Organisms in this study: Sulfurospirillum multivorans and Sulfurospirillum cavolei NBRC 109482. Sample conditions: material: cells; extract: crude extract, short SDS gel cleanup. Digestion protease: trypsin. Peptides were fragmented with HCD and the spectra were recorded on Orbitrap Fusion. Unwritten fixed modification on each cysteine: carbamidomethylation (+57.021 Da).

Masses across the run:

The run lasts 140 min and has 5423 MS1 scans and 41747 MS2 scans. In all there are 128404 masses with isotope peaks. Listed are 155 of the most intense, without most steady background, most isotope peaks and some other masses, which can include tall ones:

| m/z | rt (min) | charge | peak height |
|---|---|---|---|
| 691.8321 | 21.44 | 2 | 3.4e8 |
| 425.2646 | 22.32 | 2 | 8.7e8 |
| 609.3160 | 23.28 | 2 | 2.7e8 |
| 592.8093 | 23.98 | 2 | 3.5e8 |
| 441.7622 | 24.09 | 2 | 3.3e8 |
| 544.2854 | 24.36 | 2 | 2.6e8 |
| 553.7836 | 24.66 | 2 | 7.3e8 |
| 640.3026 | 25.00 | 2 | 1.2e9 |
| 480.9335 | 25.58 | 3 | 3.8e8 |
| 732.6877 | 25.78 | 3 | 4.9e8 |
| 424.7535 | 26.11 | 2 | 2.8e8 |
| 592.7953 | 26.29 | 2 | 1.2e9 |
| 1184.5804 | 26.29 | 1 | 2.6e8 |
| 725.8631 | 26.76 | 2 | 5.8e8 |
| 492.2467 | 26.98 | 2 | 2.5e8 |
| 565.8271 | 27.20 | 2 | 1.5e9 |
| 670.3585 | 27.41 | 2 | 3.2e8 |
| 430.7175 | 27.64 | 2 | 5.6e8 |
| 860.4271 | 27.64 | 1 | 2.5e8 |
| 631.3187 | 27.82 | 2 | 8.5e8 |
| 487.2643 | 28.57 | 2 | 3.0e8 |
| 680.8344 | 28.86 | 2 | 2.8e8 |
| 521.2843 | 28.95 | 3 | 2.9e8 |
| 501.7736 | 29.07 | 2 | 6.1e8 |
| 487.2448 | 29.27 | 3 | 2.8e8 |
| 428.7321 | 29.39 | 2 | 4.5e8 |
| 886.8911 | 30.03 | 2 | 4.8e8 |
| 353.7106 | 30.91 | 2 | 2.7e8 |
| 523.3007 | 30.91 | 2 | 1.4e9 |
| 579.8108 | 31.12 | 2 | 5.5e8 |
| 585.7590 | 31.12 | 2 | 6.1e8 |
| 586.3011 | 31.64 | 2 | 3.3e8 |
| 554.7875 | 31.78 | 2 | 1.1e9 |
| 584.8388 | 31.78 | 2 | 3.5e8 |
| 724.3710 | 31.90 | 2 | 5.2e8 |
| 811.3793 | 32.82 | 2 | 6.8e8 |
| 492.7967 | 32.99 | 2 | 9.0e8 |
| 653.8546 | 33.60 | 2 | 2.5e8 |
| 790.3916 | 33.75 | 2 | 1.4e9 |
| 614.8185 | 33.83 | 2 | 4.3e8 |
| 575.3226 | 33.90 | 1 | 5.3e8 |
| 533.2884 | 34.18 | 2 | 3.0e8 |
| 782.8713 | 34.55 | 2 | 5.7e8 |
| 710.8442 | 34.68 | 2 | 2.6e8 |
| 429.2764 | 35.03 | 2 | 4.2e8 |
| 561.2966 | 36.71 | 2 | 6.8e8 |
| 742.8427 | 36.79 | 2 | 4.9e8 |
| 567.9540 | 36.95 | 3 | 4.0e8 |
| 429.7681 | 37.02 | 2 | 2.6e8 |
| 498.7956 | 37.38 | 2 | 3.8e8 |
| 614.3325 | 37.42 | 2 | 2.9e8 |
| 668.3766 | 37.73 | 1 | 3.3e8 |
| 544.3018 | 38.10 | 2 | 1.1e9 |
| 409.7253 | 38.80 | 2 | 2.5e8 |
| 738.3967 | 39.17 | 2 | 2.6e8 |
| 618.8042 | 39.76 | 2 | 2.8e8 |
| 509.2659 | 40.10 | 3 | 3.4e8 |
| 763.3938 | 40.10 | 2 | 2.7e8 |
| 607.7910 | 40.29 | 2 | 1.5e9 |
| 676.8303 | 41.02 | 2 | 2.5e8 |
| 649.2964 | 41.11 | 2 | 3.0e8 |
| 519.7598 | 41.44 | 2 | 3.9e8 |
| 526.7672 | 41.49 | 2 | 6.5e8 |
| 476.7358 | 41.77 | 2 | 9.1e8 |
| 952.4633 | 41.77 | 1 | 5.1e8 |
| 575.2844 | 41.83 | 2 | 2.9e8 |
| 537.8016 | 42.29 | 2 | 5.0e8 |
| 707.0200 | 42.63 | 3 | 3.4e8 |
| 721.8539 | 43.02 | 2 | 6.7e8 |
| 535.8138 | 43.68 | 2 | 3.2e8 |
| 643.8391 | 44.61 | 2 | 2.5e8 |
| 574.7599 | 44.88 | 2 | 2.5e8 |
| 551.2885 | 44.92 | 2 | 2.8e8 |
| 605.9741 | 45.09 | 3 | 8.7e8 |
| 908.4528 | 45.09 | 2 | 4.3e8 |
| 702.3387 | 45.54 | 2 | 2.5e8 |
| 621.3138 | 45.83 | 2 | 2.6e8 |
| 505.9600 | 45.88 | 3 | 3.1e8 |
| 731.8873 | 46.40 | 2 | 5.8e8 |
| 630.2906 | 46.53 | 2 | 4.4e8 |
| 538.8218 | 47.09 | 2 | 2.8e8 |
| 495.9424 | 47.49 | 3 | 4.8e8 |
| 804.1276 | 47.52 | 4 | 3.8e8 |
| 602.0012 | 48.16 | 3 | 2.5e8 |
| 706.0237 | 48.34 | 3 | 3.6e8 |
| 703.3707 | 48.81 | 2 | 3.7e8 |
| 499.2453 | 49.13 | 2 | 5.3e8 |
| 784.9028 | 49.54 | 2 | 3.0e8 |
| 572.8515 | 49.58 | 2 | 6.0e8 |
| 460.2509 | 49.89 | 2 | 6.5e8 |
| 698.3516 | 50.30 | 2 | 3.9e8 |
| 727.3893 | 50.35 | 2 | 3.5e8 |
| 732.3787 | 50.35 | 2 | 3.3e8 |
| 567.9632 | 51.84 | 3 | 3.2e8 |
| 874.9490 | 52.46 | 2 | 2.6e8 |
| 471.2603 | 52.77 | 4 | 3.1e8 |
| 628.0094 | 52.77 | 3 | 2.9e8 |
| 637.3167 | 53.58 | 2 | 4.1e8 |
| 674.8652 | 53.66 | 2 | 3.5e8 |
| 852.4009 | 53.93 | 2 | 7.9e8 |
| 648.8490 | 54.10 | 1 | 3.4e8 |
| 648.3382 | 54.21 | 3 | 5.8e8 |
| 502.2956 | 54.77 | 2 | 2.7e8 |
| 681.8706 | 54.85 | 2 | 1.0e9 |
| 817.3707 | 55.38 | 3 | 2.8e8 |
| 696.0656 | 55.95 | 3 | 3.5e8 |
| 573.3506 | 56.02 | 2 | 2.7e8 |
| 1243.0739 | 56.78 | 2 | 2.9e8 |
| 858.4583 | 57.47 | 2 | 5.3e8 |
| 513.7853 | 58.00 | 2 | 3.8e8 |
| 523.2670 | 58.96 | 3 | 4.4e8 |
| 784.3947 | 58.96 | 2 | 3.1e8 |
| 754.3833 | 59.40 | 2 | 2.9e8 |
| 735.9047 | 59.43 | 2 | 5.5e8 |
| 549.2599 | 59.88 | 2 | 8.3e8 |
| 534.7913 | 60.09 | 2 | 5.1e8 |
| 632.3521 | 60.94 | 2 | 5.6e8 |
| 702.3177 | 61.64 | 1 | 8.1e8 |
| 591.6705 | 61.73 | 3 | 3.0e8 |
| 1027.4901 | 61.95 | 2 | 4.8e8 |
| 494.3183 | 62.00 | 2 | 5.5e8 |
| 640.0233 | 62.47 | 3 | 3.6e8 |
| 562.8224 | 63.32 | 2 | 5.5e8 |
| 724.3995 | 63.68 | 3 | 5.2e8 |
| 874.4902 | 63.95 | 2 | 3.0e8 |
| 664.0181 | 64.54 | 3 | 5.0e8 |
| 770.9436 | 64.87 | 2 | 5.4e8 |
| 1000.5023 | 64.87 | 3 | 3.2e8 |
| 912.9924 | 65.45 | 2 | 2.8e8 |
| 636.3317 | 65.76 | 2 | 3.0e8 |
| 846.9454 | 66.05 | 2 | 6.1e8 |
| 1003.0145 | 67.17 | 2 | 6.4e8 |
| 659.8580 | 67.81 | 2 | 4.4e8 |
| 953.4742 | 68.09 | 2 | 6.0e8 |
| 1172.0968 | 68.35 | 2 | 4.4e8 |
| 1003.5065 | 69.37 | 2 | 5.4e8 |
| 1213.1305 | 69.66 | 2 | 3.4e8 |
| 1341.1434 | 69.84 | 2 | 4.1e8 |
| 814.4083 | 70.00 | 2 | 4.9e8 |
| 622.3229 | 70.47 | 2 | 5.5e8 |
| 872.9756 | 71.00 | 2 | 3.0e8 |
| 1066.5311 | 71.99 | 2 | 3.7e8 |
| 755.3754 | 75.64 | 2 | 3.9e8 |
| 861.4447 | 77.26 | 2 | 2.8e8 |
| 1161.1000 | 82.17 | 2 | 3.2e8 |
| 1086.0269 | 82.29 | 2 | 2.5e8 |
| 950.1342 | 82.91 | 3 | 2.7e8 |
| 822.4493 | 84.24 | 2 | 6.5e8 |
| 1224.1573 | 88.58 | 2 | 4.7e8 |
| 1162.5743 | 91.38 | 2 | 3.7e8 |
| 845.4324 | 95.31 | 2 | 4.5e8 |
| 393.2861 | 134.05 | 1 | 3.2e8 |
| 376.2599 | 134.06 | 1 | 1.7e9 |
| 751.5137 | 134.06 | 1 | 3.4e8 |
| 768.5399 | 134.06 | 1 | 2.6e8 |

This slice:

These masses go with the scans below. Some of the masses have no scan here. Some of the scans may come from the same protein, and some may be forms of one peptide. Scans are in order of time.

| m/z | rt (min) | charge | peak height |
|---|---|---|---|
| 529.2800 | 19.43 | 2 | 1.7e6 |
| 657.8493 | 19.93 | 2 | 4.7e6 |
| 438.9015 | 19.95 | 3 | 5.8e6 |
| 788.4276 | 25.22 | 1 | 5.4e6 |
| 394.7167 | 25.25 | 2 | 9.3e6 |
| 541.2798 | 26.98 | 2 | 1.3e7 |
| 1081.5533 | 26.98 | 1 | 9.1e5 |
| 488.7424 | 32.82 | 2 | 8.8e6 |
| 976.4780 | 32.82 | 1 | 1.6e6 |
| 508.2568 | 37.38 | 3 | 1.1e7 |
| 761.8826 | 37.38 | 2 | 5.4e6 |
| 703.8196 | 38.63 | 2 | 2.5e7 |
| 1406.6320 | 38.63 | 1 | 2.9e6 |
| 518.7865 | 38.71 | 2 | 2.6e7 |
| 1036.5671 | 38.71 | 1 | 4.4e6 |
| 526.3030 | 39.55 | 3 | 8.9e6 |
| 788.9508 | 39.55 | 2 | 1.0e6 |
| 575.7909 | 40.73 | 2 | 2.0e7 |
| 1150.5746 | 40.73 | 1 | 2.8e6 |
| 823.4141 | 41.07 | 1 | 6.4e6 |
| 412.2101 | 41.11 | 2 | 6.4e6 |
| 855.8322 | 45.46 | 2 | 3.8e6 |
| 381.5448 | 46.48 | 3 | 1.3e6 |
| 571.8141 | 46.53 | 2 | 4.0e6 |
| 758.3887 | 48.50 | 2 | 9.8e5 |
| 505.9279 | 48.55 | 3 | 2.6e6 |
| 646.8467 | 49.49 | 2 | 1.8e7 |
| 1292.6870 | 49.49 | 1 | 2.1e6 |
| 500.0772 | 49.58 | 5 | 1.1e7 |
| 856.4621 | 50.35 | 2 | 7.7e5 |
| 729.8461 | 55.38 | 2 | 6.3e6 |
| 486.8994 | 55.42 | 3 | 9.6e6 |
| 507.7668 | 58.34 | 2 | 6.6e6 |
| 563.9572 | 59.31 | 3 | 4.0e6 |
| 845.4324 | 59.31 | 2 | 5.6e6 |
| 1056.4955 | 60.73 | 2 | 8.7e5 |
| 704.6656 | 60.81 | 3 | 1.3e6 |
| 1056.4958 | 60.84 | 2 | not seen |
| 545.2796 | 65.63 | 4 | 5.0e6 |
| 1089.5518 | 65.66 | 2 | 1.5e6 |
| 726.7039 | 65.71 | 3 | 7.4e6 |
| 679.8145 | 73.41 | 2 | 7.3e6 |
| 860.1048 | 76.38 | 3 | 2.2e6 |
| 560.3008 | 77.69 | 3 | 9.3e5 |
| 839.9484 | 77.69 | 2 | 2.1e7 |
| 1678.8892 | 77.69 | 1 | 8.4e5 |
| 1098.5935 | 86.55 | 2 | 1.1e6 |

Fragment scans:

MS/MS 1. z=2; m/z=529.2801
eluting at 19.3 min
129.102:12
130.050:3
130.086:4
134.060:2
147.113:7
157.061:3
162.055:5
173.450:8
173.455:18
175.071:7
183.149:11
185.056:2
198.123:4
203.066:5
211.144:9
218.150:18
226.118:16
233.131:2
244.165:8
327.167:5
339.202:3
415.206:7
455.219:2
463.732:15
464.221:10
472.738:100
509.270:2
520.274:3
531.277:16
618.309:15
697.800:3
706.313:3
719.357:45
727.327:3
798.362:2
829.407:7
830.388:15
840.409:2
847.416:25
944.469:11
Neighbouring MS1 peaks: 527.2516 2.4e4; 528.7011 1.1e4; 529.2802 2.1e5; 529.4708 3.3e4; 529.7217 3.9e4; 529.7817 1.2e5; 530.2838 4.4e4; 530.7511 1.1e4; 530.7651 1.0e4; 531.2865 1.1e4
Assignments: y1-H2O 129.102, y1-NH3 130.086, y1 147.113, a2 183.149, int(PQ-CO) 198.123, b2 211.144, y2 218.150, int(PQ) 226.118, int(PQT) 327.167, b3 339.202, y8-H2O++ 415.206, y9-H2O++ 463.732, y9-NH3++ 464.221, y9++ 472.738, b5-H2O 509.270, precursor-H2O++ 520.274, y5 531.277, y6 618.309, y7 719.357, y8-H2O 829.407, y8-NH3 830.388, b8 840.409, y8 847.416, y9 944.469
Best candidate: LPQTSPSEAK (0.99)

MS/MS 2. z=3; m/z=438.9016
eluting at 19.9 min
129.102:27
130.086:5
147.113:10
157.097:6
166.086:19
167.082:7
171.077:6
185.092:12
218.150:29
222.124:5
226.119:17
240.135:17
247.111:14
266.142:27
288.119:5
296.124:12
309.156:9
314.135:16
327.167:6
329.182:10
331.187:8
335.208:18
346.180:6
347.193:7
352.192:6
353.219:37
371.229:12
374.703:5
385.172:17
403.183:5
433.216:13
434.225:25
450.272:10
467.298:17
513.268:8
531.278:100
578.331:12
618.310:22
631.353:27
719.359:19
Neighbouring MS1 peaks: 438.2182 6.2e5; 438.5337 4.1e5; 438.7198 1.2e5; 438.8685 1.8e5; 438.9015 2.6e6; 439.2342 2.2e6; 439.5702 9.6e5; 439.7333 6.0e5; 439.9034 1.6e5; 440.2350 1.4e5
Compared with scan 1, the neutral mass is about 257.14 Da heavier. The peaks in common include that scan's y1, y2, y5, y6 and y7.
Assignments: y1-H2O 129.102, y1-NH3 130.086, y1 147.113, int(SP-CO) 157.097, int(SP-H2O) 167.082, int(SP) 185.092, y2 218.150, int(PQ) 226.119, b2-H2O 240.135, y5++ 266.142, int(SEA) 288.119, int(PSE-H2O) 296.124, int(PQT-H2O) 309.156, int(PSE) 314.135, int(PQT) 327.167, y3-H2O 329.182, y3 347.193, b3-H2O 353.219, b3 371.229, int(PSEA) 385.172, y4 434.225, b4-H2O 450.272, int(KLPQ) 467.298, y5-H2O 513.268, y5 531.278, b5-H2O 578.331, y6 618.310, y7 719.359
Best candidate: EKLPQTSPSEAK (0.99)

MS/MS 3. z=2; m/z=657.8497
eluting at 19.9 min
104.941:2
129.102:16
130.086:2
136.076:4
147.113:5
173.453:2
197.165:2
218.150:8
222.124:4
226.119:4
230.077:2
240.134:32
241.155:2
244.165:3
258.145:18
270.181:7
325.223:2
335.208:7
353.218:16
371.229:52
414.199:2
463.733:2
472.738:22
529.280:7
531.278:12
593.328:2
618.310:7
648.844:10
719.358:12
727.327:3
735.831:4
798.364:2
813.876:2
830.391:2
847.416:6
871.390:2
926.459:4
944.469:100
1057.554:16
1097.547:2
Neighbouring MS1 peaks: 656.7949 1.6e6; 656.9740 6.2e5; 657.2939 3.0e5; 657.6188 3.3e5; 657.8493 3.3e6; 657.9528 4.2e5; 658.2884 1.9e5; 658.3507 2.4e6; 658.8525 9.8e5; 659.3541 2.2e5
Same neutral mass as scan 2, at another charge and at about the same time. Recurring here: scan 2's b3, y1, y2, y5, y6 and y7.
Assignments: y1-H2O 129.102, y1-NH3 130.086, y1 147.113, y2 218.150, int(PQ) 226.119, b2-H2O 240.134, b2 258.145, b3-H2O 353.218, b3 371.229, int(PQTS) 414.199, y9-H2O++ 463.733, y9++ 472.738, y10++ 529.280, y5 531.278, y11++ 593.328, y6 618.310, precursor-H2O++ 648.844, y7 719.358, y8-NH3 830.391, y8 847.416, y9-H2O 926.459, y9 944.469, y10 1057.554, b10 1097.547
Best candidate: EKLPQTSPSEAK (0.99)

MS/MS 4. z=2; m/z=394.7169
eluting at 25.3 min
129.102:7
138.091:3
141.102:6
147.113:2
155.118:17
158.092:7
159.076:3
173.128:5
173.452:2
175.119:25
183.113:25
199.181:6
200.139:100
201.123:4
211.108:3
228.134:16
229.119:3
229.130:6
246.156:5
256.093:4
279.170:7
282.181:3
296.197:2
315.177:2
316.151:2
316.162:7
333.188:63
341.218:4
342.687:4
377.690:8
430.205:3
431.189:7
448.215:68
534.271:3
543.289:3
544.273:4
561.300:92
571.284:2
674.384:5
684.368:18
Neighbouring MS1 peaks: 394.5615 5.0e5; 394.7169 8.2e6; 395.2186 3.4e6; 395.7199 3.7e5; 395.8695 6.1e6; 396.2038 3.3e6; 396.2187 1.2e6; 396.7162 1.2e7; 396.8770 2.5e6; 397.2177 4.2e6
Assignments: y1-NH3 158.092, int(SA) 159.076, y1 175.119, a2 200.139, int(ID-CO) 201.123, b2-NH3 211.108, b2 228.134, int(ID) 229.119, y2-NH3 229.130, y2 246.156, y3-H2O 315.177, int(IDS) 316.151, y3-NH3 316.162, y3 333.188, b3 341.218, y4-H2O 430.205, y4-NH3 431.189, y4 448.215, y5-H2O 543.289, y5-NH3 544.273, y5 561.300, y6 674.384
Best candidate: NLIDSAR (0.98)

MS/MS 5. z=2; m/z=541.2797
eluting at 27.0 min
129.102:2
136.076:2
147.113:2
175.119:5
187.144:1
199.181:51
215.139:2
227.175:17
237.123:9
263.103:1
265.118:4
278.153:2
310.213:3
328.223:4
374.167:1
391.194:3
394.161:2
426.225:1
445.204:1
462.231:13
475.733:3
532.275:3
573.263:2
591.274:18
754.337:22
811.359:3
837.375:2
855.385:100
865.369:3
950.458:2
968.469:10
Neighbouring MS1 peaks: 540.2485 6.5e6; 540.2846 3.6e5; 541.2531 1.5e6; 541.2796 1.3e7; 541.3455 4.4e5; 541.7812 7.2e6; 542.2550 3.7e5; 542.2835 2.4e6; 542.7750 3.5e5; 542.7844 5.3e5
Assignments: Imm-Y 136.076, y1 175.119, int(IT-CO) 187.144, a2 199.181, int(IT) 215.139, b2 227.175, int(TY-CO) 237.123, int(TY) 265.118, b3-H2O 310.213, b3 328.223, y3-NH3 374.167, y3 391.194, int(TYE) 394.161, y4-NH3 445.204, y4 462.231, y8-H2O++ 475.733, precursor-H2O++ 532.275, y5-H2O 573.263, y5 591.274, y6 754.337, y7-H2O 837.375, y7 855.385, y8-H2O 950.458, y8 968.469
Best candidate: IITYEASER (0.99)

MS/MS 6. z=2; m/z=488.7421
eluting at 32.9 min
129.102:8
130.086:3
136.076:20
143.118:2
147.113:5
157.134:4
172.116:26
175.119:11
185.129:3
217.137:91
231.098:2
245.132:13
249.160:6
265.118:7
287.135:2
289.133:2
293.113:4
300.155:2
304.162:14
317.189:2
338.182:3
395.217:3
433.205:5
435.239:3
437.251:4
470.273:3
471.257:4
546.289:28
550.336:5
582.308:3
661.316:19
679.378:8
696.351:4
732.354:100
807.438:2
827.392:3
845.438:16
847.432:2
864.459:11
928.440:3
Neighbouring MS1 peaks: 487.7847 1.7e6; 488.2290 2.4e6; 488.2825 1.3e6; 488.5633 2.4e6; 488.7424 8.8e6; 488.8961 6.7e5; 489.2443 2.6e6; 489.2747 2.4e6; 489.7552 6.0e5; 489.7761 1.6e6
Assignments: int(IA-CO) 157.134, y1 175.119, int(IA) 185.129, a2 217.137, b2 245.132, y2-NH3 287.135, int(IAD) 300.155, y2 304.162, y3 433.205, y4 546.289, y5 661.316, y6 732.354, y7 845.438
Best candidate: MIADIEER (0.99)
Probable co-eluting peptide: IYEETMNFCKK (3+, m/z 488.23): y1 147.113, y3 435.239, y4 582.308, y5 696.351, y6 827.392, y7 928.440

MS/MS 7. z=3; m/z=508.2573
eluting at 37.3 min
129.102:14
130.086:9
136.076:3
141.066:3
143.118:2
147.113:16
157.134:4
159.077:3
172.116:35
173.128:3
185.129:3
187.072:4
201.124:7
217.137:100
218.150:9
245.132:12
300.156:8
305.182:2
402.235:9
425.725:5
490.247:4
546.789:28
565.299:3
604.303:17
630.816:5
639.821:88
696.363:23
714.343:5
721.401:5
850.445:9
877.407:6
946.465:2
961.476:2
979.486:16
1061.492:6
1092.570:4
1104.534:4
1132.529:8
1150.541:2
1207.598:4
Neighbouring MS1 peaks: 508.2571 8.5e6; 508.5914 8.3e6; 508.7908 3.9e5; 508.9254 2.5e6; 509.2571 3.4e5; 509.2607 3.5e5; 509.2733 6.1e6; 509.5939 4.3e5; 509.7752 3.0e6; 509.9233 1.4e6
Against scan 6, this peptide measures about 546.28 Da heavier. Shared peaks include scan 6's b2. Moved by the same mass: that scan's y1 to 721.401 (y6 here), y2 to 850.445 (y7 here), y3 to 979.486 (y8 here), y4 to 1092.570 (y9 here), y5 to 1207.598 (y10 here).
Assignments: y1-H2O 129.102, y1-NH3 130.086, Imm-Y 136.076, int(SA-H2O) 141.066, y1 147.113, int(IA-CO) 157.134, int(SA) 159.077, int(IA) 185.129, int(AD) 187.072, y2-NH3 201.124, a2 217.137, y2 218.150, b2 245.132, int(IAD) 300.156, y3 305.182, y4 402.235, y7++ 425.725, y8++ 490.247, y9++ 546.789, y5 565.299, y10++ 604.303, y11-H2O++ 630.816, y11++ 639.821, y12++ 696.363, y6 721.401, y7 850.445, y8-H2O 961.476, y8 979.486, y9 1092.570, y10 1207.598
Best candidate: MIADIEERYPSAK (0.99)

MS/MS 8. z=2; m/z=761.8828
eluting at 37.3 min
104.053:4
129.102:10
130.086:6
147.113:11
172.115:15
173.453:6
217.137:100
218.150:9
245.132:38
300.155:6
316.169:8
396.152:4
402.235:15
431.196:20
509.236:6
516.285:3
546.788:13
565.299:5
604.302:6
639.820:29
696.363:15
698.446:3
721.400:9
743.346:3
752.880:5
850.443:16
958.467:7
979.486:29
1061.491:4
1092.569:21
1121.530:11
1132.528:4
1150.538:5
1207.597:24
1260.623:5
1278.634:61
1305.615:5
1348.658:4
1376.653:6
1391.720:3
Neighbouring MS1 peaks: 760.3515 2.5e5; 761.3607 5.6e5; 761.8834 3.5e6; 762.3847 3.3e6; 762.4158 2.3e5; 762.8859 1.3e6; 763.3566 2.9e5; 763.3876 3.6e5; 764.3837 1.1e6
The same neutral mass as scan 7, at another charge and at about the same time. The peaks in common include scan 7's y7, y8, y9, y9++, y10, y10++, y11++ and y12++.
Assignments: Imm-M 104.053, y1-H2O 129.102, y1-NH3 130.086, y1 147.113, a2 217.137, y2 218.150, b2 245.132, int(IAD) 300.155, b3 316.169, y4 402.235, b4 431.196, y9++ 546.788, y5 565.299, y10++ 604.302, y11++ 639.820, y12++ 696.363, y6 721.400, precursor-H2O++ 752.880, y7 850.443, b8 958.467, y8 979.486, y9 1092.569, b9 1121.530, y10 1207.597, y11-H2O 1260.623, y11 1278.634, b11 1305.615, a12 1348.658, b12 1376.653, y12 1391.720
Best candidate: MIADIEERYPSAK (0.99)

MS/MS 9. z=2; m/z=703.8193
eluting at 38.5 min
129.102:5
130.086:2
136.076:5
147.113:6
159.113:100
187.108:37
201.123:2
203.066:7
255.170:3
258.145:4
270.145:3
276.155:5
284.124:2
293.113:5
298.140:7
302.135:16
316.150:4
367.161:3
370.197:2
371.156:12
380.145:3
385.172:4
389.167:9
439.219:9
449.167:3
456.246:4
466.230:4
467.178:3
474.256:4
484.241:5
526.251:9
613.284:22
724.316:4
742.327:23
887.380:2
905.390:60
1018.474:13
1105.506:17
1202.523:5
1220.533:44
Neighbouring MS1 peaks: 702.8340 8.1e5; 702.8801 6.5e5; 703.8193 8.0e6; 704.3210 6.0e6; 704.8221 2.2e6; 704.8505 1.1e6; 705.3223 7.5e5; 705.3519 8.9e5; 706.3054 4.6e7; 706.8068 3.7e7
Assignments: y1-H2O 129.102, y1-NH3 130.086, Imm-Y 136.076, y1 147.113, a2 159.113, b2 187.108, int(SL) 201.123, int(DS) 203.066, y2-H2O 258.145, y2 276.155, b3-H2O 284.124, int(YE) 293.113, int(DSL-H2O) 298.140, b3 302.135, int(DSL) 316.150, b4-H2O 371.156, int(YES) 380.145, b4 389.167, y3 439.219, int(YESS) 467.178, b5-H2O 484.241, y4 526.251, y5 613.284, y6-H2O 724.316, y6 742.327, y7-H2O 887.380, y7 905.390, y8 1018.474, y9 1105.506, y10-H2O 1202.523, y10 1220.533
Best candidate: SVDSLYESSYEK (0.99)

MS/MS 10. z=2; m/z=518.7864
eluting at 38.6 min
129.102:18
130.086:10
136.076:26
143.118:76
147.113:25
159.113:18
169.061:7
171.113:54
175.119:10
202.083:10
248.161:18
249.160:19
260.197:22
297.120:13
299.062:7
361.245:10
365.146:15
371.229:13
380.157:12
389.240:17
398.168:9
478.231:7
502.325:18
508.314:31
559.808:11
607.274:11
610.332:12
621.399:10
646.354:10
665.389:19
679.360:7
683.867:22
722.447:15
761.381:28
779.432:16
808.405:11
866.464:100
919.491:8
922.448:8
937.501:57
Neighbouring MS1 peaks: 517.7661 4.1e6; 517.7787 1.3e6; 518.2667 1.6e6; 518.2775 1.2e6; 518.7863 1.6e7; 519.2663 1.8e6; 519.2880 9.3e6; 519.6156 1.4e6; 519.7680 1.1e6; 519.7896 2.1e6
Assignments: y1-H2O 129.102, y1-NH3 130.086, Imm-Y 136.076, a2 143.118, y1 147.113, b2 171.113, int(SN) 202.083, y2 260.197, int(SNY) 365.146, y3-H2O 371.229, y3 389.240, int(SNYL) 478.231, y4 502.325, y5 665.389, y6 779.432, y7 866.464, y8-H2O 919.491, y8 937.501
Best candidate: VASNYLELK (0.99)

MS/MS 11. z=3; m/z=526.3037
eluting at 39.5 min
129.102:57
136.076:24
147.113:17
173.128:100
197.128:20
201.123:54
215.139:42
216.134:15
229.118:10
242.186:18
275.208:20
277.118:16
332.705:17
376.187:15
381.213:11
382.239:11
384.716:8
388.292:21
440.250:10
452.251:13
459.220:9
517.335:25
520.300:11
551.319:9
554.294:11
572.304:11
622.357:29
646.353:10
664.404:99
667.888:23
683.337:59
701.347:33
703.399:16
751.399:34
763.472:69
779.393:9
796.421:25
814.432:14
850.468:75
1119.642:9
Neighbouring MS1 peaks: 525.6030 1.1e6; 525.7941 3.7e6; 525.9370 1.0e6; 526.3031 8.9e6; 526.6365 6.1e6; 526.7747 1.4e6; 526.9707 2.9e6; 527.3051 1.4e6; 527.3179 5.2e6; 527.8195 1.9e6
Assignments: y1-H2O 129.102, y1 147.113, a2 215.139, int(SK) 216.134, int(LK) 242.186, y2 275.208, int(FE) 277.118, y5++ 332.705, int(VFE) 376.187, y6++ 382.239, y3 388.292, b4-H2O 440.250, int(SKNE) 459.220, y4 517.335, precursor-H2O+++ 520.300, y9-H2O++ 551.319, b5-H2O 554.294, b5 572.304, y5 664.404, y11++ 667.888, b6-H2O 683.337, b6 701.347, y6 763.472, b7-H2O 796.421, b7 814.432, y9 1119.642
Best candidate: EISKNEIVFELKK (0.99)
Probable co-eluting peptide: TVVEAVAFSK (2+, m/z 525.79): b2 201.123, y3 381.213, y4 452.251, y6 622.357, y7 751.399, y8 850.468

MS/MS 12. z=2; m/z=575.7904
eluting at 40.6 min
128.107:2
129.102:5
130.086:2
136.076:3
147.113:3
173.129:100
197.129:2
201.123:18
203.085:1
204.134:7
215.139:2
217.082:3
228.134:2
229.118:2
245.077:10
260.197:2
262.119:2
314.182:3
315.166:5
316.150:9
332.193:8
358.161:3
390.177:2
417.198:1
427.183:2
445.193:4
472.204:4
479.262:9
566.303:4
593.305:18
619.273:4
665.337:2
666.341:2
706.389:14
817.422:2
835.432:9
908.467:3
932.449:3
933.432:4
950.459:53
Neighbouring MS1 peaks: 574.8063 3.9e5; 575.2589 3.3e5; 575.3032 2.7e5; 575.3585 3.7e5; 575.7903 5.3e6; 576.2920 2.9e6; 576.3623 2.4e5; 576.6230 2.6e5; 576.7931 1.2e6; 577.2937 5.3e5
Assignments: y1-H2O 129.102, y1-NH3 130.086, y1 147.113, a2 173.129, b2 201.123, y2 204.134, int(DE-CO) 217.082, int(IN) 228.134, int(ID) 229.118, int(DE) 245.077, int(NF) 262.119, y3-H2O 314.182, y3-NH3 315.166, b3 316.150, y3 332.193, int(IDE) 358.161, int(NFQ) 390.177, a4 417.198, b4-H2O 427.183, b4 445.193, int(DEIN) 472.204, y4 479.262, y5 593.305, y6 706.389, y7-H2O 817.422, y7 835.432, y8-H2O 932.449, y8-NH3 933.432, y8 950.459
Best candidate: SIDEINFQGK (0.99)

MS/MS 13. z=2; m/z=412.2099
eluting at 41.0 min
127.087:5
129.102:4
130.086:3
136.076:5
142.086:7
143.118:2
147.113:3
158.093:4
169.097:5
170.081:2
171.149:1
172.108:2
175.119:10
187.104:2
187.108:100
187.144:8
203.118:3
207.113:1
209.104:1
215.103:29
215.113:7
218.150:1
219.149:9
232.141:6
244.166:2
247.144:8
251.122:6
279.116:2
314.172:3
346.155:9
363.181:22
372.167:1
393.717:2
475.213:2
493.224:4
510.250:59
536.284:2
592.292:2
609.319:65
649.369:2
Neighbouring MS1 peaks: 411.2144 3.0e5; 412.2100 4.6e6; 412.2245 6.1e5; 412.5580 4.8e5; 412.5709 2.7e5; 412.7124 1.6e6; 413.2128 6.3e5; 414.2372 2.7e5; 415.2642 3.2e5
Assignments: y1-NH3 158.093, y1 175.119, a2 187.108, b2 215.103, y2-NH3 215.113, int(VF-CO) 219.149, y2 232.141, int(VF) 247.144, int(FM-CO) 251.122, int(FM) 279.116, b3 314.172, y3-NH3 346.155, y3 363.181, y4-NH3 493.224, y4 510.250, y5-NH3 592.292, y5 609.319
Best candidate: DVVFMGR (0.99)

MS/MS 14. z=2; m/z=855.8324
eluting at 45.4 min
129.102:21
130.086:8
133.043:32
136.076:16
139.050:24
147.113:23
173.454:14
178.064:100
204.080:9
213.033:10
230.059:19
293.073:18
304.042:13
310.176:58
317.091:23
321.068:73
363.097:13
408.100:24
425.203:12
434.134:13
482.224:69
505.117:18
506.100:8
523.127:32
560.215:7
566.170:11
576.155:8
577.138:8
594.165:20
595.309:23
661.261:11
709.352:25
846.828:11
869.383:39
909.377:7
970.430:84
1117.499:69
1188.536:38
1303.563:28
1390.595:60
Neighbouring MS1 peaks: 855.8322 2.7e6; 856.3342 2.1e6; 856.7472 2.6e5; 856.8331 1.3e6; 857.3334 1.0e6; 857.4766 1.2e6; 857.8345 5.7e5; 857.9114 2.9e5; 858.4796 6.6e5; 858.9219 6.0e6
Assignments: y1-H2O 129.102, y1-NH3 130.086, a1 133.043, Imm-Y 136.076, y1 147.113, a2 293.073, y2 310.176, b2 321.068, int(CSD) 363.097, b3 408.100, y3 425.203, int(CSDA) 434.134, y4 482.224, b4-H2O 505.117, b4 523.127, a5 566.170, b5-H2O 576.155, b5 594.165, y5 595.309, y6 709.352, precursor-H2O++ 846.828, y7 869.383, y8 970.430, y9 1117.499, y10 1188.536, y11 1303.563, y12 1390.595
Best candidate: CCSDAFTCNIGDYK (0.99)

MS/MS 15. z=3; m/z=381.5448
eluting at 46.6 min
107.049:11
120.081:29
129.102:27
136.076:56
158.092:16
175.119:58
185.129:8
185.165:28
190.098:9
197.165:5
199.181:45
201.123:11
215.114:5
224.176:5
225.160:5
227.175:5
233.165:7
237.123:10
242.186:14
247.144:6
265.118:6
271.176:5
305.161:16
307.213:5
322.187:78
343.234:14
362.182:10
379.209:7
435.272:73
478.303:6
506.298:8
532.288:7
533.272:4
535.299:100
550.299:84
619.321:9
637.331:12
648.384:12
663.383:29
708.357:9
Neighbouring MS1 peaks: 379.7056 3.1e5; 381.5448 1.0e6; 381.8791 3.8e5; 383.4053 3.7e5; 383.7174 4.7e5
Assignments: Imm-F 120.081, Imm-Y 136.076, y1-NH3 158.092, y1 175.119, b2-H2O 224.176, b2-NH3 225.160, int(TY-CO) 237.123, b2 242.186, int(TY) 265.118, y2-NH3 305.161, y2 322.187, b3 343.234, y3 435.272, a4 478.303, b4 506.298, y4-H2O 532.288, y4-NH3 533.272, y4 550.299, y5-H2O 619.321, y5 637.331, b6 708.357
Best candidate: KLTYSDLFR (0.99)

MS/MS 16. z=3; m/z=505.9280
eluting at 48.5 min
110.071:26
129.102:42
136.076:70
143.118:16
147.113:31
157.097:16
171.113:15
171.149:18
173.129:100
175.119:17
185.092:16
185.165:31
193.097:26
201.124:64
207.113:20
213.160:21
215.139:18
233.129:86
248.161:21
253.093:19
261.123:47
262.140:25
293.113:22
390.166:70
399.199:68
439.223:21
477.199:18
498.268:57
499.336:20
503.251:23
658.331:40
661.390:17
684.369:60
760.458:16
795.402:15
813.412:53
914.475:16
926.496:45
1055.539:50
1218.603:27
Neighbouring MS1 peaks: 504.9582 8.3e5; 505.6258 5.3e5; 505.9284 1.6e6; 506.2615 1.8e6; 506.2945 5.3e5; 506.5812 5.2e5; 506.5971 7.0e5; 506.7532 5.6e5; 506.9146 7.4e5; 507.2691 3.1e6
Assignments: Imm-H 110.071, y1-H2O 129.102, Imm-Y 136.076, y1 147.113, int(SP-CO) 157.097, a2 173.129, int(SP) 185.092, b2 201.124, int(PY-CO) 233.129, int(HD) 253.093, int(PY) 261.123, y2 262.140, int(YE) 293.113, int(PYE) 390.166, y3 399.199, y11+++ 439.223, int(SPYE) 477.199, y4 498.268, int(PYEI) 503.251, y11++ 658.331, y6 684.369, y7-H2O 795.402, y7 813.412, y8 926.496, y9 1055.539, y10 1218.603
Best candidate: ISPYEIESVVHDK (0.99)

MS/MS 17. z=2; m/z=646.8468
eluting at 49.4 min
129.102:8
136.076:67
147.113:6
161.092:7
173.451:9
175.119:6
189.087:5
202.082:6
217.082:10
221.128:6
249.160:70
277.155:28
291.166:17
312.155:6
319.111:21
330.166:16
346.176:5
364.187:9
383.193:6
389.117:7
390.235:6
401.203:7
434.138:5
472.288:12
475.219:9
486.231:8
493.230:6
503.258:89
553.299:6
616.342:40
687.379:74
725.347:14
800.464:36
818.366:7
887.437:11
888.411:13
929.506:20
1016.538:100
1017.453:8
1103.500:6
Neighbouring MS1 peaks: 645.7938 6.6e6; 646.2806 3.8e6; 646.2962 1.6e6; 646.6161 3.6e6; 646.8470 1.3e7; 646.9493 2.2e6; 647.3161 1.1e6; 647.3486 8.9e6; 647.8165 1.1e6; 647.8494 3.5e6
Assignments: Imm-Y 136.076, y1 175.119, int(SE-CO) 189.087, int(SE) 217.082, a2 249.160, b2 277.155, int(LSE-H2O) 312.155, int(LSE) 330.166, b3-H2O 346.176, b3 364.187, int(SELA) 401.203, b4-H2O 475.219, y5-NH3 486.231, b4 493.230, y5 503.258, y6 616.342, y7 687.379, y8 800.464, y9 929.506, y10 1016.538
Best candidate: YLSELALPSGSR (0.99)

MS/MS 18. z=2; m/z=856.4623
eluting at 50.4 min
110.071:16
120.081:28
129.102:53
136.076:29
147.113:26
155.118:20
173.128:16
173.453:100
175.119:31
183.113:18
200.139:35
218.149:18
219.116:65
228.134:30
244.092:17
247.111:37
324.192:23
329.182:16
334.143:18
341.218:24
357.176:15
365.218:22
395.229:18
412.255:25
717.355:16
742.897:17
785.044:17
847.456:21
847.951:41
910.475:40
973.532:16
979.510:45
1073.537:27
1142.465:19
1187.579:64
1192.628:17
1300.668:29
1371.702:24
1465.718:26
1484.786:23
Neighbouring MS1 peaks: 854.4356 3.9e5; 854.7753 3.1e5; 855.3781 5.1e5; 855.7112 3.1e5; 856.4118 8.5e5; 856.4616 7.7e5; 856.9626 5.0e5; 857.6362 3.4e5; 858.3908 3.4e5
Assignments: Imm-H 110.071, Imm-Y 136.076, y1 175.119, a2 200.139, b2 228.134, b3-NH3 324.192, b3 341.218, b4-NH3 395.229, b4 412.255, y13++ 742.897, precursor-H2O++ 847.456, precursor-NH3++ 847.951, y8 910.475, y9 1073.537, y10 1187.579, y11 1300.668, y12 1371.702, y13 1484.786
Best candidate: QVLAINYGAHDEILR (0.99)

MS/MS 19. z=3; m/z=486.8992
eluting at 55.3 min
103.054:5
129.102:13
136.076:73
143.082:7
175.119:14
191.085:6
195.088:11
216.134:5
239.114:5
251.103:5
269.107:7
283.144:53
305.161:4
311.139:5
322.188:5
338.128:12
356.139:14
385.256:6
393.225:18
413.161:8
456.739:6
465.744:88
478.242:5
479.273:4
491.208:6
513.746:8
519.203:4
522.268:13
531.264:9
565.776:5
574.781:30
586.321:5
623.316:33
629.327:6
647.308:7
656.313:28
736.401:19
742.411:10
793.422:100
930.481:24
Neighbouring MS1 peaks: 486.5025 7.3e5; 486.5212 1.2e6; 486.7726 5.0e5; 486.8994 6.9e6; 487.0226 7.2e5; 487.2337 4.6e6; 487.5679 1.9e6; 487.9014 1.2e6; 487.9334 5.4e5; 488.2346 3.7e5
Assignments: Imm-Y 136.076, y1 175.119, int(HG) 195.088, int(YS) 251.103, int(MH) 269.107, a2 283.144, y2-NH3 305.161, b2 311.139, y2 322.188, int(SMH-H2O) 338.128, int(SMH) 356.139, y3 393.225, int(SMHG) 413.161, y8-H2O++ 456.739, y8++ 465.744, int(YSMH) 519.203, y4 522.268, y9++ 531.264, y10-H2O++ 565.776, y10++ 574.781, y5 623.316, y11-H2O++ 647.308, y11++ 656.313, y6 736.401, y7 793.422, y8 930.481
Best candidate: FYSMHGLTEAFR (0.99)

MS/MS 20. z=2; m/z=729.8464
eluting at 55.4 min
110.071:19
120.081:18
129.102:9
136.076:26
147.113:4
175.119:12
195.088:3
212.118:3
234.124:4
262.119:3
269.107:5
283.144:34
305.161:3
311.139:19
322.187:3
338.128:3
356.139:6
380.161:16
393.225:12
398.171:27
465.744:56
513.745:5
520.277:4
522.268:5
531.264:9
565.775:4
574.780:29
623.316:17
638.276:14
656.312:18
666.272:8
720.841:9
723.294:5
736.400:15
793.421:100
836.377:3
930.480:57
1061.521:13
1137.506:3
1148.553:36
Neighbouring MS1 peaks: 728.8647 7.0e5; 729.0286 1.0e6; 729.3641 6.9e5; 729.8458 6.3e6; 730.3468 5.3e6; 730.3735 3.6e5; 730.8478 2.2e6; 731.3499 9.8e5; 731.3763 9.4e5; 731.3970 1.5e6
The same neutral mass as scan 19, in a different charge state and at about the same time. Recurring here: scan 19's y5, y6, y7, y8, y8++, y9++, y10++ and y11++.
Assignments: Imm-H 110.071, Imm-F 120.081, Imm-Y 136.076, y1 175.119, int(HG) 195.088, int(MH) 269.107, a2 283.144, y2-NH3 305.161, b2 311.139, y2 322.187, int(SMH-H2O) 338.128, int(SMH) 356.139, b3-H2O 380.161, y3 393.225, b3 398.171, y8++ 465.744, y4 522.268, y9++ 531.264, y10-H2O++ 565.775, y10++ 574.780, y5 623.316, a5 638.276, y11++ 656.312, b5 666.272, precursor-H2O++ 720.841, b6 723.294, y6 736.400, y7 793.421, b7 836.377, y8 930.480, y9 1061.521, b10 1137.506, y10 1148.553
Best candidate: FYSMHGLTEAFR (0.99)

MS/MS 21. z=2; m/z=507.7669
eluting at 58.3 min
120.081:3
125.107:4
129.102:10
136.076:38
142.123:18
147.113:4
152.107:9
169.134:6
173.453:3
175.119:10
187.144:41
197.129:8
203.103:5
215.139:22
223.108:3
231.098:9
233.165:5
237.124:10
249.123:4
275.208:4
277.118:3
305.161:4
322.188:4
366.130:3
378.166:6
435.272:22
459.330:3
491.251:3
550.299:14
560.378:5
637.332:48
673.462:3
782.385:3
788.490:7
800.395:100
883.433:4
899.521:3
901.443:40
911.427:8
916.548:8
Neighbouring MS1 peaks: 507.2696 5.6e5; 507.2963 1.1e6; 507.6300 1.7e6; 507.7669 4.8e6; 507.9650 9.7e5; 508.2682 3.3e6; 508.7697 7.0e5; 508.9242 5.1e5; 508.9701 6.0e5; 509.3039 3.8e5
Against scan 15, the neutral mass is about 128.09 Da lighter. Shared peaks include scan 15's y1, y2, y3, y4 and y5. Moved by the same mass: scan 15's b3 to 215.139 (b2 here).
Assignments: Imm-F 120.081, Imm-Y 136.076, y1 175.119, a2 187.144, b2-H2O 197.129, b2 215.139, y2-NH3 305.161, y2 322.188, int(YSD) 366.130, y3 435.272, y4 550.299, y5 637.332, y6-H2O 782.385, y6 800.395, y7-H2O 883.433, y7 901.443
Best candidate: LTYSDLFR (0.99)
Probable co-eluting peptide: ITEFIQDLTALKK (3+, m/z 507.30): y1 147.113, y2 275.208, y4 459.330, b4 491.251, y5 560.378, y6 673.462, y7 788.490, y8 916.548

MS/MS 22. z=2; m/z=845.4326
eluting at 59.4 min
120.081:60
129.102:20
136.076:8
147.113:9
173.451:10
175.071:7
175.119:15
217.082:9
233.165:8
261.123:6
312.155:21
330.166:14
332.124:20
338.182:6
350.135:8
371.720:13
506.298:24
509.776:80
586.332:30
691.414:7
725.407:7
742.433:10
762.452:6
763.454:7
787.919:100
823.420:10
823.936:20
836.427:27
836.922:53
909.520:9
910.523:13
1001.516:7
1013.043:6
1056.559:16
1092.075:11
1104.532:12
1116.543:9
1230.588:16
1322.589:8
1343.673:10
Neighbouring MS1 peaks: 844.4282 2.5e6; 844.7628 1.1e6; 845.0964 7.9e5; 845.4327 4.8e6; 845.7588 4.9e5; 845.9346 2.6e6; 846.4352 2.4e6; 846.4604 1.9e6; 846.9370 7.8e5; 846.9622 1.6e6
Assignments: Imm-F 120.081, y1 175.119, b2 217.082, b3-H2O 312.155, b3 330.166, y8++ 509.776, y5 586.332, y6-NH3 725.407, y6 742.433, y13++ 787.919, precursor-H2O++ 836.427, precursor-NH3++ 836.922, y8-NH3 1001.516, b9 1104.532, y9-NH3 1116.543, y10-NH3 1230.588, y11-NH3 1343.673
Best candidate: DTILNDFERPLNSR (0.99)
Probable co-eluting peptide: DSFASANIICKDEGIFAGKPYVK (3+, m/z 844.09): y1 147.113, b3 350.135, y4 506.298, y6 691.414, y7 762.452, y8 909.520

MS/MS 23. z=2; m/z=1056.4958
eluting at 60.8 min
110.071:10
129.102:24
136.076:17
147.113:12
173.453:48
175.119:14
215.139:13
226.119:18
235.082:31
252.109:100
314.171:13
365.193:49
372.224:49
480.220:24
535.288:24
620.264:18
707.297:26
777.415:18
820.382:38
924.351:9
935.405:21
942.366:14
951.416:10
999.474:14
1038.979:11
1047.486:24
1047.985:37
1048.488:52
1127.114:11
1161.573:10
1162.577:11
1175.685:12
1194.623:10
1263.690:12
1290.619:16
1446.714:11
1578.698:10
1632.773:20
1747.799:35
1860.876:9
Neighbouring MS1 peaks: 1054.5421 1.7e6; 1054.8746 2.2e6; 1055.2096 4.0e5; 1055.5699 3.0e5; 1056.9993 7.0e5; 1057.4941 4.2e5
Assignments: Imm-H 110.071, y1-H2O 129.102, Imm-Y 136.076, y1 147.113, a2 215.139, y3 372.224, y4 535.288, b8-H2O 924.351, b8 942.366, precursor-H2O++ 1047.486, precursor-NH3++ 1047.985, precursor-NH3++ M+1 1048.488
Best candidate: EICEESGHILFFDYPQK (0.90)

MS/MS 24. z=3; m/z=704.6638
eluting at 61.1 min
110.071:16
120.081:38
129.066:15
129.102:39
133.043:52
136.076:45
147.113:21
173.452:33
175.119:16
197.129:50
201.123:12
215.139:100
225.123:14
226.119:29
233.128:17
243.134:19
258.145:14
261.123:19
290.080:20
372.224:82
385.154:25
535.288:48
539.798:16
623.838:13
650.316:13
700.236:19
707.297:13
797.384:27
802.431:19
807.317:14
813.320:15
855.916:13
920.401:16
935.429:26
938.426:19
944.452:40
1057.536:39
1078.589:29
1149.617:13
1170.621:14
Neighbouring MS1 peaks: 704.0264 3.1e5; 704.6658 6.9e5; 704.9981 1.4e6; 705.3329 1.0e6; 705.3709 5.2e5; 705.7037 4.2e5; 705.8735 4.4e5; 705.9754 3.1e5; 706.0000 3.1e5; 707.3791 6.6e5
The same neutral mass as scan 23, at another charge and at about the same time. The peaks in common include that scan's y1, y3 and y4.
Assignments: Imm-H 110.071, Imm-F 120.081, y1-H2O 129.102, Imm-C(cam) 133.043, Imm-Y 136.076, y1 147.113, a2 215.139, b2-H2O 225.123, int(PQ) 226.119, int(YP-CO) 233.128, b2 243.134, y2-NH3 258.145, int(YP) 261.123, int(CE) 290.080, y3 372.224, b3-H2O 385.154, y4 535.288, y5 650.316, y6 797.384, y15++ 935.429, y7 944.452, y8 1057.536, y9 1170.621
Best candidate: EICEESGHILFFDYPQK (0.99)

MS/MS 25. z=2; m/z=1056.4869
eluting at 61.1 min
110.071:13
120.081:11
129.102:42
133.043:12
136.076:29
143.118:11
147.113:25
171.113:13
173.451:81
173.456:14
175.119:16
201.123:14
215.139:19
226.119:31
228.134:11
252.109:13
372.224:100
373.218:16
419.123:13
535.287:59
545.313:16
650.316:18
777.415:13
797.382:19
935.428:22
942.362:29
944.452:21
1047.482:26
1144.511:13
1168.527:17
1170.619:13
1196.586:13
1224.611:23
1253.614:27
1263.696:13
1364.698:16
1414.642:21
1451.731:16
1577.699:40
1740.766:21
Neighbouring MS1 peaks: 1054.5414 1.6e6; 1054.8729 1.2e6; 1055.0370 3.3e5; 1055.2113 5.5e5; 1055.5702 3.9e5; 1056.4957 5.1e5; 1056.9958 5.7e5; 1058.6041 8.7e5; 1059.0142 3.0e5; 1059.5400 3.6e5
The same neutral mass as scan 24, in a different charge state and at about the same time. The peaks in common include that scan's y1, y3, y4, y5, y6, y7, y9 and y15++.
Assignments: Imm-H 110.071, Imm-F 120.081, y1-H2O 129.102, Imm-C(cam) 133.043, Imm-Y 136.076, y1 147.113, a2 215.139, int(PQ) 226.119, y3 372.224, int(CEE) 419.123, y4 535.287, y5 650.316, y6 797.382, y15++ 935.428, b8 942.362, y7 944.452, precursor-H2O++ 1047.482, b10 1168.527, y9 1170.619, y11 1364.698, y12 1451.731, b13 1577.699, b14 1740.766
Best candidate: EICEESGHILFFDYPQK (0.99)

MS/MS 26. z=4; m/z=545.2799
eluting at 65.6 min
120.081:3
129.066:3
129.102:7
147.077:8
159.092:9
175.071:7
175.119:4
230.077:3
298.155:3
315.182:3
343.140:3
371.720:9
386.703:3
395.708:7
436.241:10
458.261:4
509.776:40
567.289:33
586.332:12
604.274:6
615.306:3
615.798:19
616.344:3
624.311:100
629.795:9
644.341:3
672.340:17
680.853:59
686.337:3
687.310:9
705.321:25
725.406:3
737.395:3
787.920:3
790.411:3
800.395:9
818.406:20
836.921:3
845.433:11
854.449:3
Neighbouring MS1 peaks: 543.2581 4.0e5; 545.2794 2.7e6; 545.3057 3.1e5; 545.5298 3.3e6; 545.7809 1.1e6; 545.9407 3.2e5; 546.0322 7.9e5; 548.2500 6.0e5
Against scan 22, the neutral mass is about 488.24 Da heavier. Shared peaks include that scan's y1, y5, y8++ and y13++. Shifted by that mass: scan 22's b2 to 705.321 (b6 here), b3 to 818.406 (b7 here).
Assignments: Imm-F 120.081, a2 147.077, Imm-W 159.092, b2 175.071, y1 175.119, int(ND) 230.077, int(WK) 315.182, b3-H2O 343.140, y6++ 371.720, y7++ 436.241, int(KDTI) 458.261, y8++ 509.776, y9++ 567.289, y5 586.332, b5 604.274, y10-H2O++ 615.306, y10-NH3++ 615.798, y10++ 624.311, y11-NH3++ 672.340, y11++ 680.853, b6-H2O 687.310, b6 705.321, y6-NH3 725.406, y12++ 737.395, y13++ 787.920, a7 790.411, b7-H2O 800.395, b7 818.406, y14-NH3++ 836.921, y14++ 845.433, y7-NH3 854.449
Best candidate: SSWKDTILNDFERPLNSR (0.99)

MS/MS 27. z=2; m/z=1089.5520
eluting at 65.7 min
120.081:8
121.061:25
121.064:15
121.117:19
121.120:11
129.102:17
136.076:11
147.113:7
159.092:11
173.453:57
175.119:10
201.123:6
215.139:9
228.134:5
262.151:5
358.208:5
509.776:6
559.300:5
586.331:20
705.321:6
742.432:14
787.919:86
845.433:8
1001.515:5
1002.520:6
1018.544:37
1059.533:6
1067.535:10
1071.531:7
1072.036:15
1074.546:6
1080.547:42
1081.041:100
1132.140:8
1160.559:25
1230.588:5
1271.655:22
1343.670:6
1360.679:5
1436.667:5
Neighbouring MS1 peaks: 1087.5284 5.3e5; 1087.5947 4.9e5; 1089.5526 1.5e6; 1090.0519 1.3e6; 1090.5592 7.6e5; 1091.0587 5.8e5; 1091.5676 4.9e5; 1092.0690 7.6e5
The same neutral mass as scan 26, at another charge and at about the same time. The peaks in common include scan 26's b6, y1, y5, y13++ and y14++.
Assignments: Imm-F 120.081, Imm-W 159.092, y1 175.119, int(TI) 215.139, int(LN) 228.134, y2 262.151, y5 586.331, b6 705.321, y6 742.432, y13++ 787.919, y14++ 845.433, y8-NH3 1001.515, y16++ 1002.520, y8 1018.544, precursor-H2O++ 1080.547, precursor-NH3++ 1081.041, b10 1160.559, y10-NH3 1230.588, y11-NH3 1343.670, b12 1436.667
Best candidate: SSWKDTILNDFERPLNSR (0.99)

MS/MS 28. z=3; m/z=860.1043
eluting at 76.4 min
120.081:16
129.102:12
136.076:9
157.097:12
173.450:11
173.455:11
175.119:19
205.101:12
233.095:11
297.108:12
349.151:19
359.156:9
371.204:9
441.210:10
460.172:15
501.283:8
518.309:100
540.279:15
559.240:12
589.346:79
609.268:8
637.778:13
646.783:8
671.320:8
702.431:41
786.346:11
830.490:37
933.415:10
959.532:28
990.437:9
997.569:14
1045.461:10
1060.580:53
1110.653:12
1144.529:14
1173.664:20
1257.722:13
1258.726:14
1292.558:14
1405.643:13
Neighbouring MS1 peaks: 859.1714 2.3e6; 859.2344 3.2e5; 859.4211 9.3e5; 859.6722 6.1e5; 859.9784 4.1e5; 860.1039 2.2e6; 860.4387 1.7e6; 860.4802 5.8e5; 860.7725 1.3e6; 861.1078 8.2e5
Assignments: Imm-F 120.081, y1 175.119, int(FGSG) 349.151, int(TEQ) 359.156, b4 441.210, y4-NH3 501.283, y4 518.309, b5 540.279, y5 589.346, b12-H2O++ 609.268, b13-H2O++ 637.778, b13++ 646.783, b6 671.320, y6 702.431, b7 786.346, y7 830.490, b8 933.415, y8 959.532, b9 990.437, y9 1060.580, y10 1173.664, b13 1292.558, b14 1405.643
Best candidate: TTTHVMDFGSGTGLLTEQIAPFVR (0.99)

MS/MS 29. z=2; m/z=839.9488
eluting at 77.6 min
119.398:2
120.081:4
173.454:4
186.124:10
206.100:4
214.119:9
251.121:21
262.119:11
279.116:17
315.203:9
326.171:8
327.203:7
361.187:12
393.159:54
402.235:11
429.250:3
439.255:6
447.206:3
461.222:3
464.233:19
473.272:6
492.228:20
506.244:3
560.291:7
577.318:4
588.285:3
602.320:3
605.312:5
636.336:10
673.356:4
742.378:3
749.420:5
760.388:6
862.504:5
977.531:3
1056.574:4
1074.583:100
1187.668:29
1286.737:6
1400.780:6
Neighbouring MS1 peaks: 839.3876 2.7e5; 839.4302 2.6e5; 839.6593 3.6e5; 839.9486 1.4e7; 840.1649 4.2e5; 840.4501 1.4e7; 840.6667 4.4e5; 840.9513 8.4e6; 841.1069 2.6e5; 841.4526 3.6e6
Assignments: Imm-F 120.081, int(NV-CO) 186.124, int(NV) 214.119, a2 251.121, int(FN) 262.119, b2 279.116, y3 315.203, int(LPD) 326.171, int(NVL) 327.203, int(FNV) 361.187, b3 393.159, y4 402.235, int(LPDI) 439.255, a4 464.233, y5 473.272, b4 492.228, a5 577.318, b5-NH3 588.285, int(PDIIY) 602.320, b5 605.312, y6 636.336, int(PDIIYA) 673.356, y7 749.420, y8 862.504, y9 977.531, y10-H2O 1056.574, y10 1074.583, y11 1187.668, y12 1286.737, y13 1400.780
Best candidate: MFNVLPDIIYASPAK (0.99)

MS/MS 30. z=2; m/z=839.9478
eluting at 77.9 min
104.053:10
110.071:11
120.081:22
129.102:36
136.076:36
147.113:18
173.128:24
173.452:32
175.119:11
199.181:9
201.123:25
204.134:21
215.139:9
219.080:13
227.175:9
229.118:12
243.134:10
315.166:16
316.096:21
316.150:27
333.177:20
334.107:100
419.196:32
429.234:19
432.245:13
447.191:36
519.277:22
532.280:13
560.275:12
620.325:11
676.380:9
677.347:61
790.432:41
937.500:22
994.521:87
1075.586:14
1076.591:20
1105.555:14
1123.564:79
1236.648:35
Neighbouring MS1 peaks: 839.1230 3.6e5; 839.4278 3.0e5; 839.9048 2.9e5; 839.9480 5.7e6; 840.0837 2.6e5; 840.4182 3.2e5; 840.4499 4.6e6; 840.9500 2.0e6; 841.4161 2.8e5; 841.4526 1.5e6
Assignments: Imm-M 104.053, Imm-F 120.081, y1-H2O 129.102, Imm-Y 136.076, y1 147.113, y2-NH3 201.123
Best candidate: MFNVLPDIIYASPAK (0.60)

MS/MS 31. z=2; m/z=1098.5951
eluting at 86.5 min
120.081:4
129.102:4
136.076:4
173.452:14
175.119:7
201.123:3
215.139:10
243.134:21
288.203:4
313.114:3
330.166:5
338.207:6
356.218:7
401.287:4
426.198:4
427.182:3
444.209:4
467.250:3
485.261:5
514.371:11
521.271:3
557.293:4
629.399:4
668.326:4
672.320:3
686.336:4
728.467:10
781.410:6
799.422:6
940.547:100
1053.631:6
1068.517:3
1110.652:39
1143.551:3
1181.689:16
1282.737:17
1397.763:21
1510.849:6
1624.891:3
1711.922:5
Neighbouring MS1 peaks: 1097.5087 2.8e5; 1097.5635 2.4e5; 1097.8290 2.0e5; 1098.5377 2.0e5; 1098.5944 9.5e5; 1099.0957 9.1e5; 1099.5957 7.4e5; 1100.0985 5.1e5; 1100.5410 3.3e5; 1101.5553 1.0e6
Assignments: y1 175.119, a2 215.139, b2 243.134, y2 288.203, int(LES) 330.166, b3-H2O 338.207, b3 356.218, y3 401.287, int(PDVD) 427.182, int(LESN) 444.209, b4-H2O 467.250, b4 485.261, y4 514.371, y5 629.399, b6-H2O 668.326, b6 686.336, y6 728.467, b7-H2O 781.410, b7 799.422, y8 940.547, y9 1053.631, b10-H2O 1068.517, y10 1110.652, b11 1143.551, y11 1181.689, y12 1282.737, y13 1397.763, y14 1510.849, y15 1624.891, y16 1711.922
Best candidate: EILESNLDTAGIPDVDLLLR (0.99)

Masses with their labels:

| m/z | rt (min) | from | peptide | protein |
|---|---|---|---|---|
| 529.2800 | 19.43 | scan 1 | LPQTSPSEAK | AMP-binding protein (A0AA86DYI0) |
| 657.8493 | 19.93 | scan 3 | EKLPQTSPSEAK | AMP-binding protein (A0AA86DYI0) |
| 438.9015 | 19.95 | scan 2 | EKLPQTSPSEAK | AMP-binding protein (A0AA86DYI0) |
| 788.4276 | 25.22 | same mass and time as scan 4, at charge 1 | NLIDSAR | AMP-binding protein (A0AA86DYI0) |
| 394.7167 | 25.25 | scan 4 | NLIDSAR | AMP-binding protein (A0AA86DYI0) |
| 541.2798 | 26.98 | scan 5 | IITYEASER | AMP-binding protein (A0AA86DYI0) |
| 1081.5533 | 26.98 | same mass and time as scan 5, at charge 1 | IITYEASER | AMP-binding protein (A0AA86DYI0) |
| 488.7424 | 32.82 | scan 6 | MIADIEER | AMP-binding protein (A0AA86DYI0) |
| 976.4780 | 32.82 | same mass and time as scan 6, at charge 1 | MIADIEER | AMP-binding protein (A0AA86DYI0) |
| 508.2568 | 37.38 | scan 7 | MIADIEERYPSAK | AMP-binding protein (A0AA86DYI0) |
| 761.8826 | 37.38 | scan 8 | MIADIEERYPSAK | AMP-binding protein (A0AA86DYI0) |
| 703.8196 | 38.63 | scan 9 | SVDSLYESSYEK | Phosphohistidine phosphatase (A0AA86AP11) |
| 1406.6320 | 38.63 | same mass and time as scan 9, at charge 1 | SVDSLYESSYEK | Phosphohistidine phosphatase (A0AA86AP11) |
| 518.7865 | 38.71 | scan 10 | VASNYLELK | AMP-binding protein (A0AA86DYI0) |
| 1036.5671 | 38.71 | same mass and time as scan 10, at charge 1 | VASNYLELK | AMP-binding protein (A0AA86DYI0) |
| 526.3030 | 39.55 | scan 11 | EISKNEIVFELKK | AMP-binding protein (A0AA86DYI0) |
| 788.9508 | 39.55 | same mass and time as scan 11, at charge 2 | EISKNEIVFELKK | AMP-binding protein (A0AA86DYI0) |
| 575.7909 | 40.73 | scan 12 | SIDEINFQGK | AMP-binding protein (A0AA86DYI0) |
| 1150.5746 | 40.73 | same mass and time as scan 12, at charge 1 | SIDEINFQGK | AMP-binding protein (A0AA86DYI0) |
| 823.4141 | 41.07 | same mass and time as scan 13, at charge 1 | DVVFMGR | Phosphohistidine phosphatase (A0AA86AP11) |
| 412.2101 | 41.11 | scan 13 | DVVFMGR | Phosphohistidine phosphatase (A0AA86AP11) |
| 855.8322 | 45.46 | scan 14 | CCSDAFTCNIGDYK | AMP-binding protein (A0AA86DYI0) |
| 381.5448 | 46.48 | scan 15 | KLTYSDLFR | AMP-binding protein (A0AA86DYI0) |
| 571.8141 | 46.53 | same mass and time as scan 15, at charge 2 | KLTYSDLFR | AMP-binding protein (A0AA86DYI0) |
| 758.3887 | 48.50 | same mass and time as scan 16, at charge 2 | ISPYEIESVVHDK | AMP-binding protein (A0AA86DYI0) |
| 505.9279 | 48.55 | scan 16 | ISPYEIESVVHDK | AMP-binding protein (A0AA86DYI0) |
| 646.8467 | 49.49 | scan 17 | YLSELALPSGSR | AMP-binding protein (A0AA86DYI0) |
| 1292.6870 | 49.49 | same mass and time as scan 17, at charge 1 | YLSELALPSGSR | AMP-binding protein (A0AA86DYI0) |
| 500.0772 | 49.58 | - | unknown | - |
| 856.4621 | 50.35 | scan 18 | QVLAINYGAHDEILR | uppS |
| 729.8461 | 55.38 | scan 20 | FYSMHGLTEAFR | AMP-binding protein (A0AA86DYI0) |
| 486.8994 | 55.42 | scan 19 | FYSMHGLTEAFR | AMP-binding protein (A0AA86DYI0) |
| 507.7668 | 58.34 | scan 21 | LTYSDLFR | AMP-binding protein (A0AA86DYI0) |
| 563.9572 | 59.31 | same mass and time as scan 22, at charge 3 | DTILNDFERPLNSR | Phosphohistidine phosphatase (A0AA86AP11) |
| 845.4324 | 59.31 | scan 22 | DTILNDFERPLNSR | Phosphohistidine phosphatase (A0AA86AP11) |
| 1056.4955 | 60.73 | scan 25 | EICEESGHILFFDYPQK | Phosphohistidine phosphatase (A0AA86AP11) |
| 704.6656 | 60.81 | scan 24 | EICEESGHILFFDYPQK | Phosphohistidine phosphatase (A0AA86AP11) |
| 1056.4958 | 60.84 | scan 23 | EICEESGHILFFDYPQK | Phosphohistidine phosphatase (A0AA86AP11) |
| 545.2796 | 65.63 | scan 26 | SSWKDTILNDFERPLNSR | Phosphohistidine phosphatase (A0AA86AP11) |
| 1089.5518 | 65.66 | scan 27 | SSWKDTILNDFERPLNSR | Phosphohistidine phosphatase (A0AA86AP11) |
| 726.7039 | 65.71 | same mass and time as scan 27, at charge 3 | SSWKDTILNDFERPLNSR | Phosphohistidine phosphatase (A0AA86AP11) |
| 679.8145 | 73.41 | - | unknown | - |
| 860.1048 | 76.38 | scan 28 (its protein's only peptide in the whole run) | TTTHVMDFGSGTGLLTEQIAPFVR | Methyltransferase (A0AA86DYF6) (rests on one peptide) |
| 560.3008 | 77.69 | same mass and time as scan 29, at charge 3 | MFNVLPDIIYASPAK | Phosphohistidine phosphatase (A0AA86AP11) |
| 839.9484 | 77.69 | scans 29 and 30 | MFNVLPDIIYASPAK | Phosphohistidine phosphatase (A0AA86AP11) |
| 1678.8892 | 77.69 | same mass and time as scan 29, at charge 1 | MFNVLPDIIYASPAK | Phosphohistidine phosphatase (A0AA86AP11) |
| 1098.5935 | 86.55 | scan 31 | EILESNLDTAGIPDVDLLLR | uppS |

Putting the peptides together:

- Scans 1, 2, 3, 4, 5, 6, 7, 8, 10, 11, 12, 14, 15, 16, 17, 19, 20 and 21: 15 peptides of AMP-binding protein (SMUL_1978, A0AA86DYI0). These scans cover residues 29-37, 45-56, 114-132, 143-156, 179-194, 288-312, 430-442, 472-484 and 499-510 of its 524 residues.
- Scans 9, 13, 22, 23, 24, 25, 26, 27 and 29: 6 peptides of Phosphohistidine phosphatase (SMUL_1686, A0AA86AP11). These scans cover residues 12-29, 33-39, 43-57, 79-90 and 146-162 of its 166 residues. Scan 30 may belong here too.
- Scans 18 and 31: 2 peptides of Isoprenyl transferase (uppS, A0AA86DYQ2). These scans cover residues 125-139 and 154-173 of its 225 residues.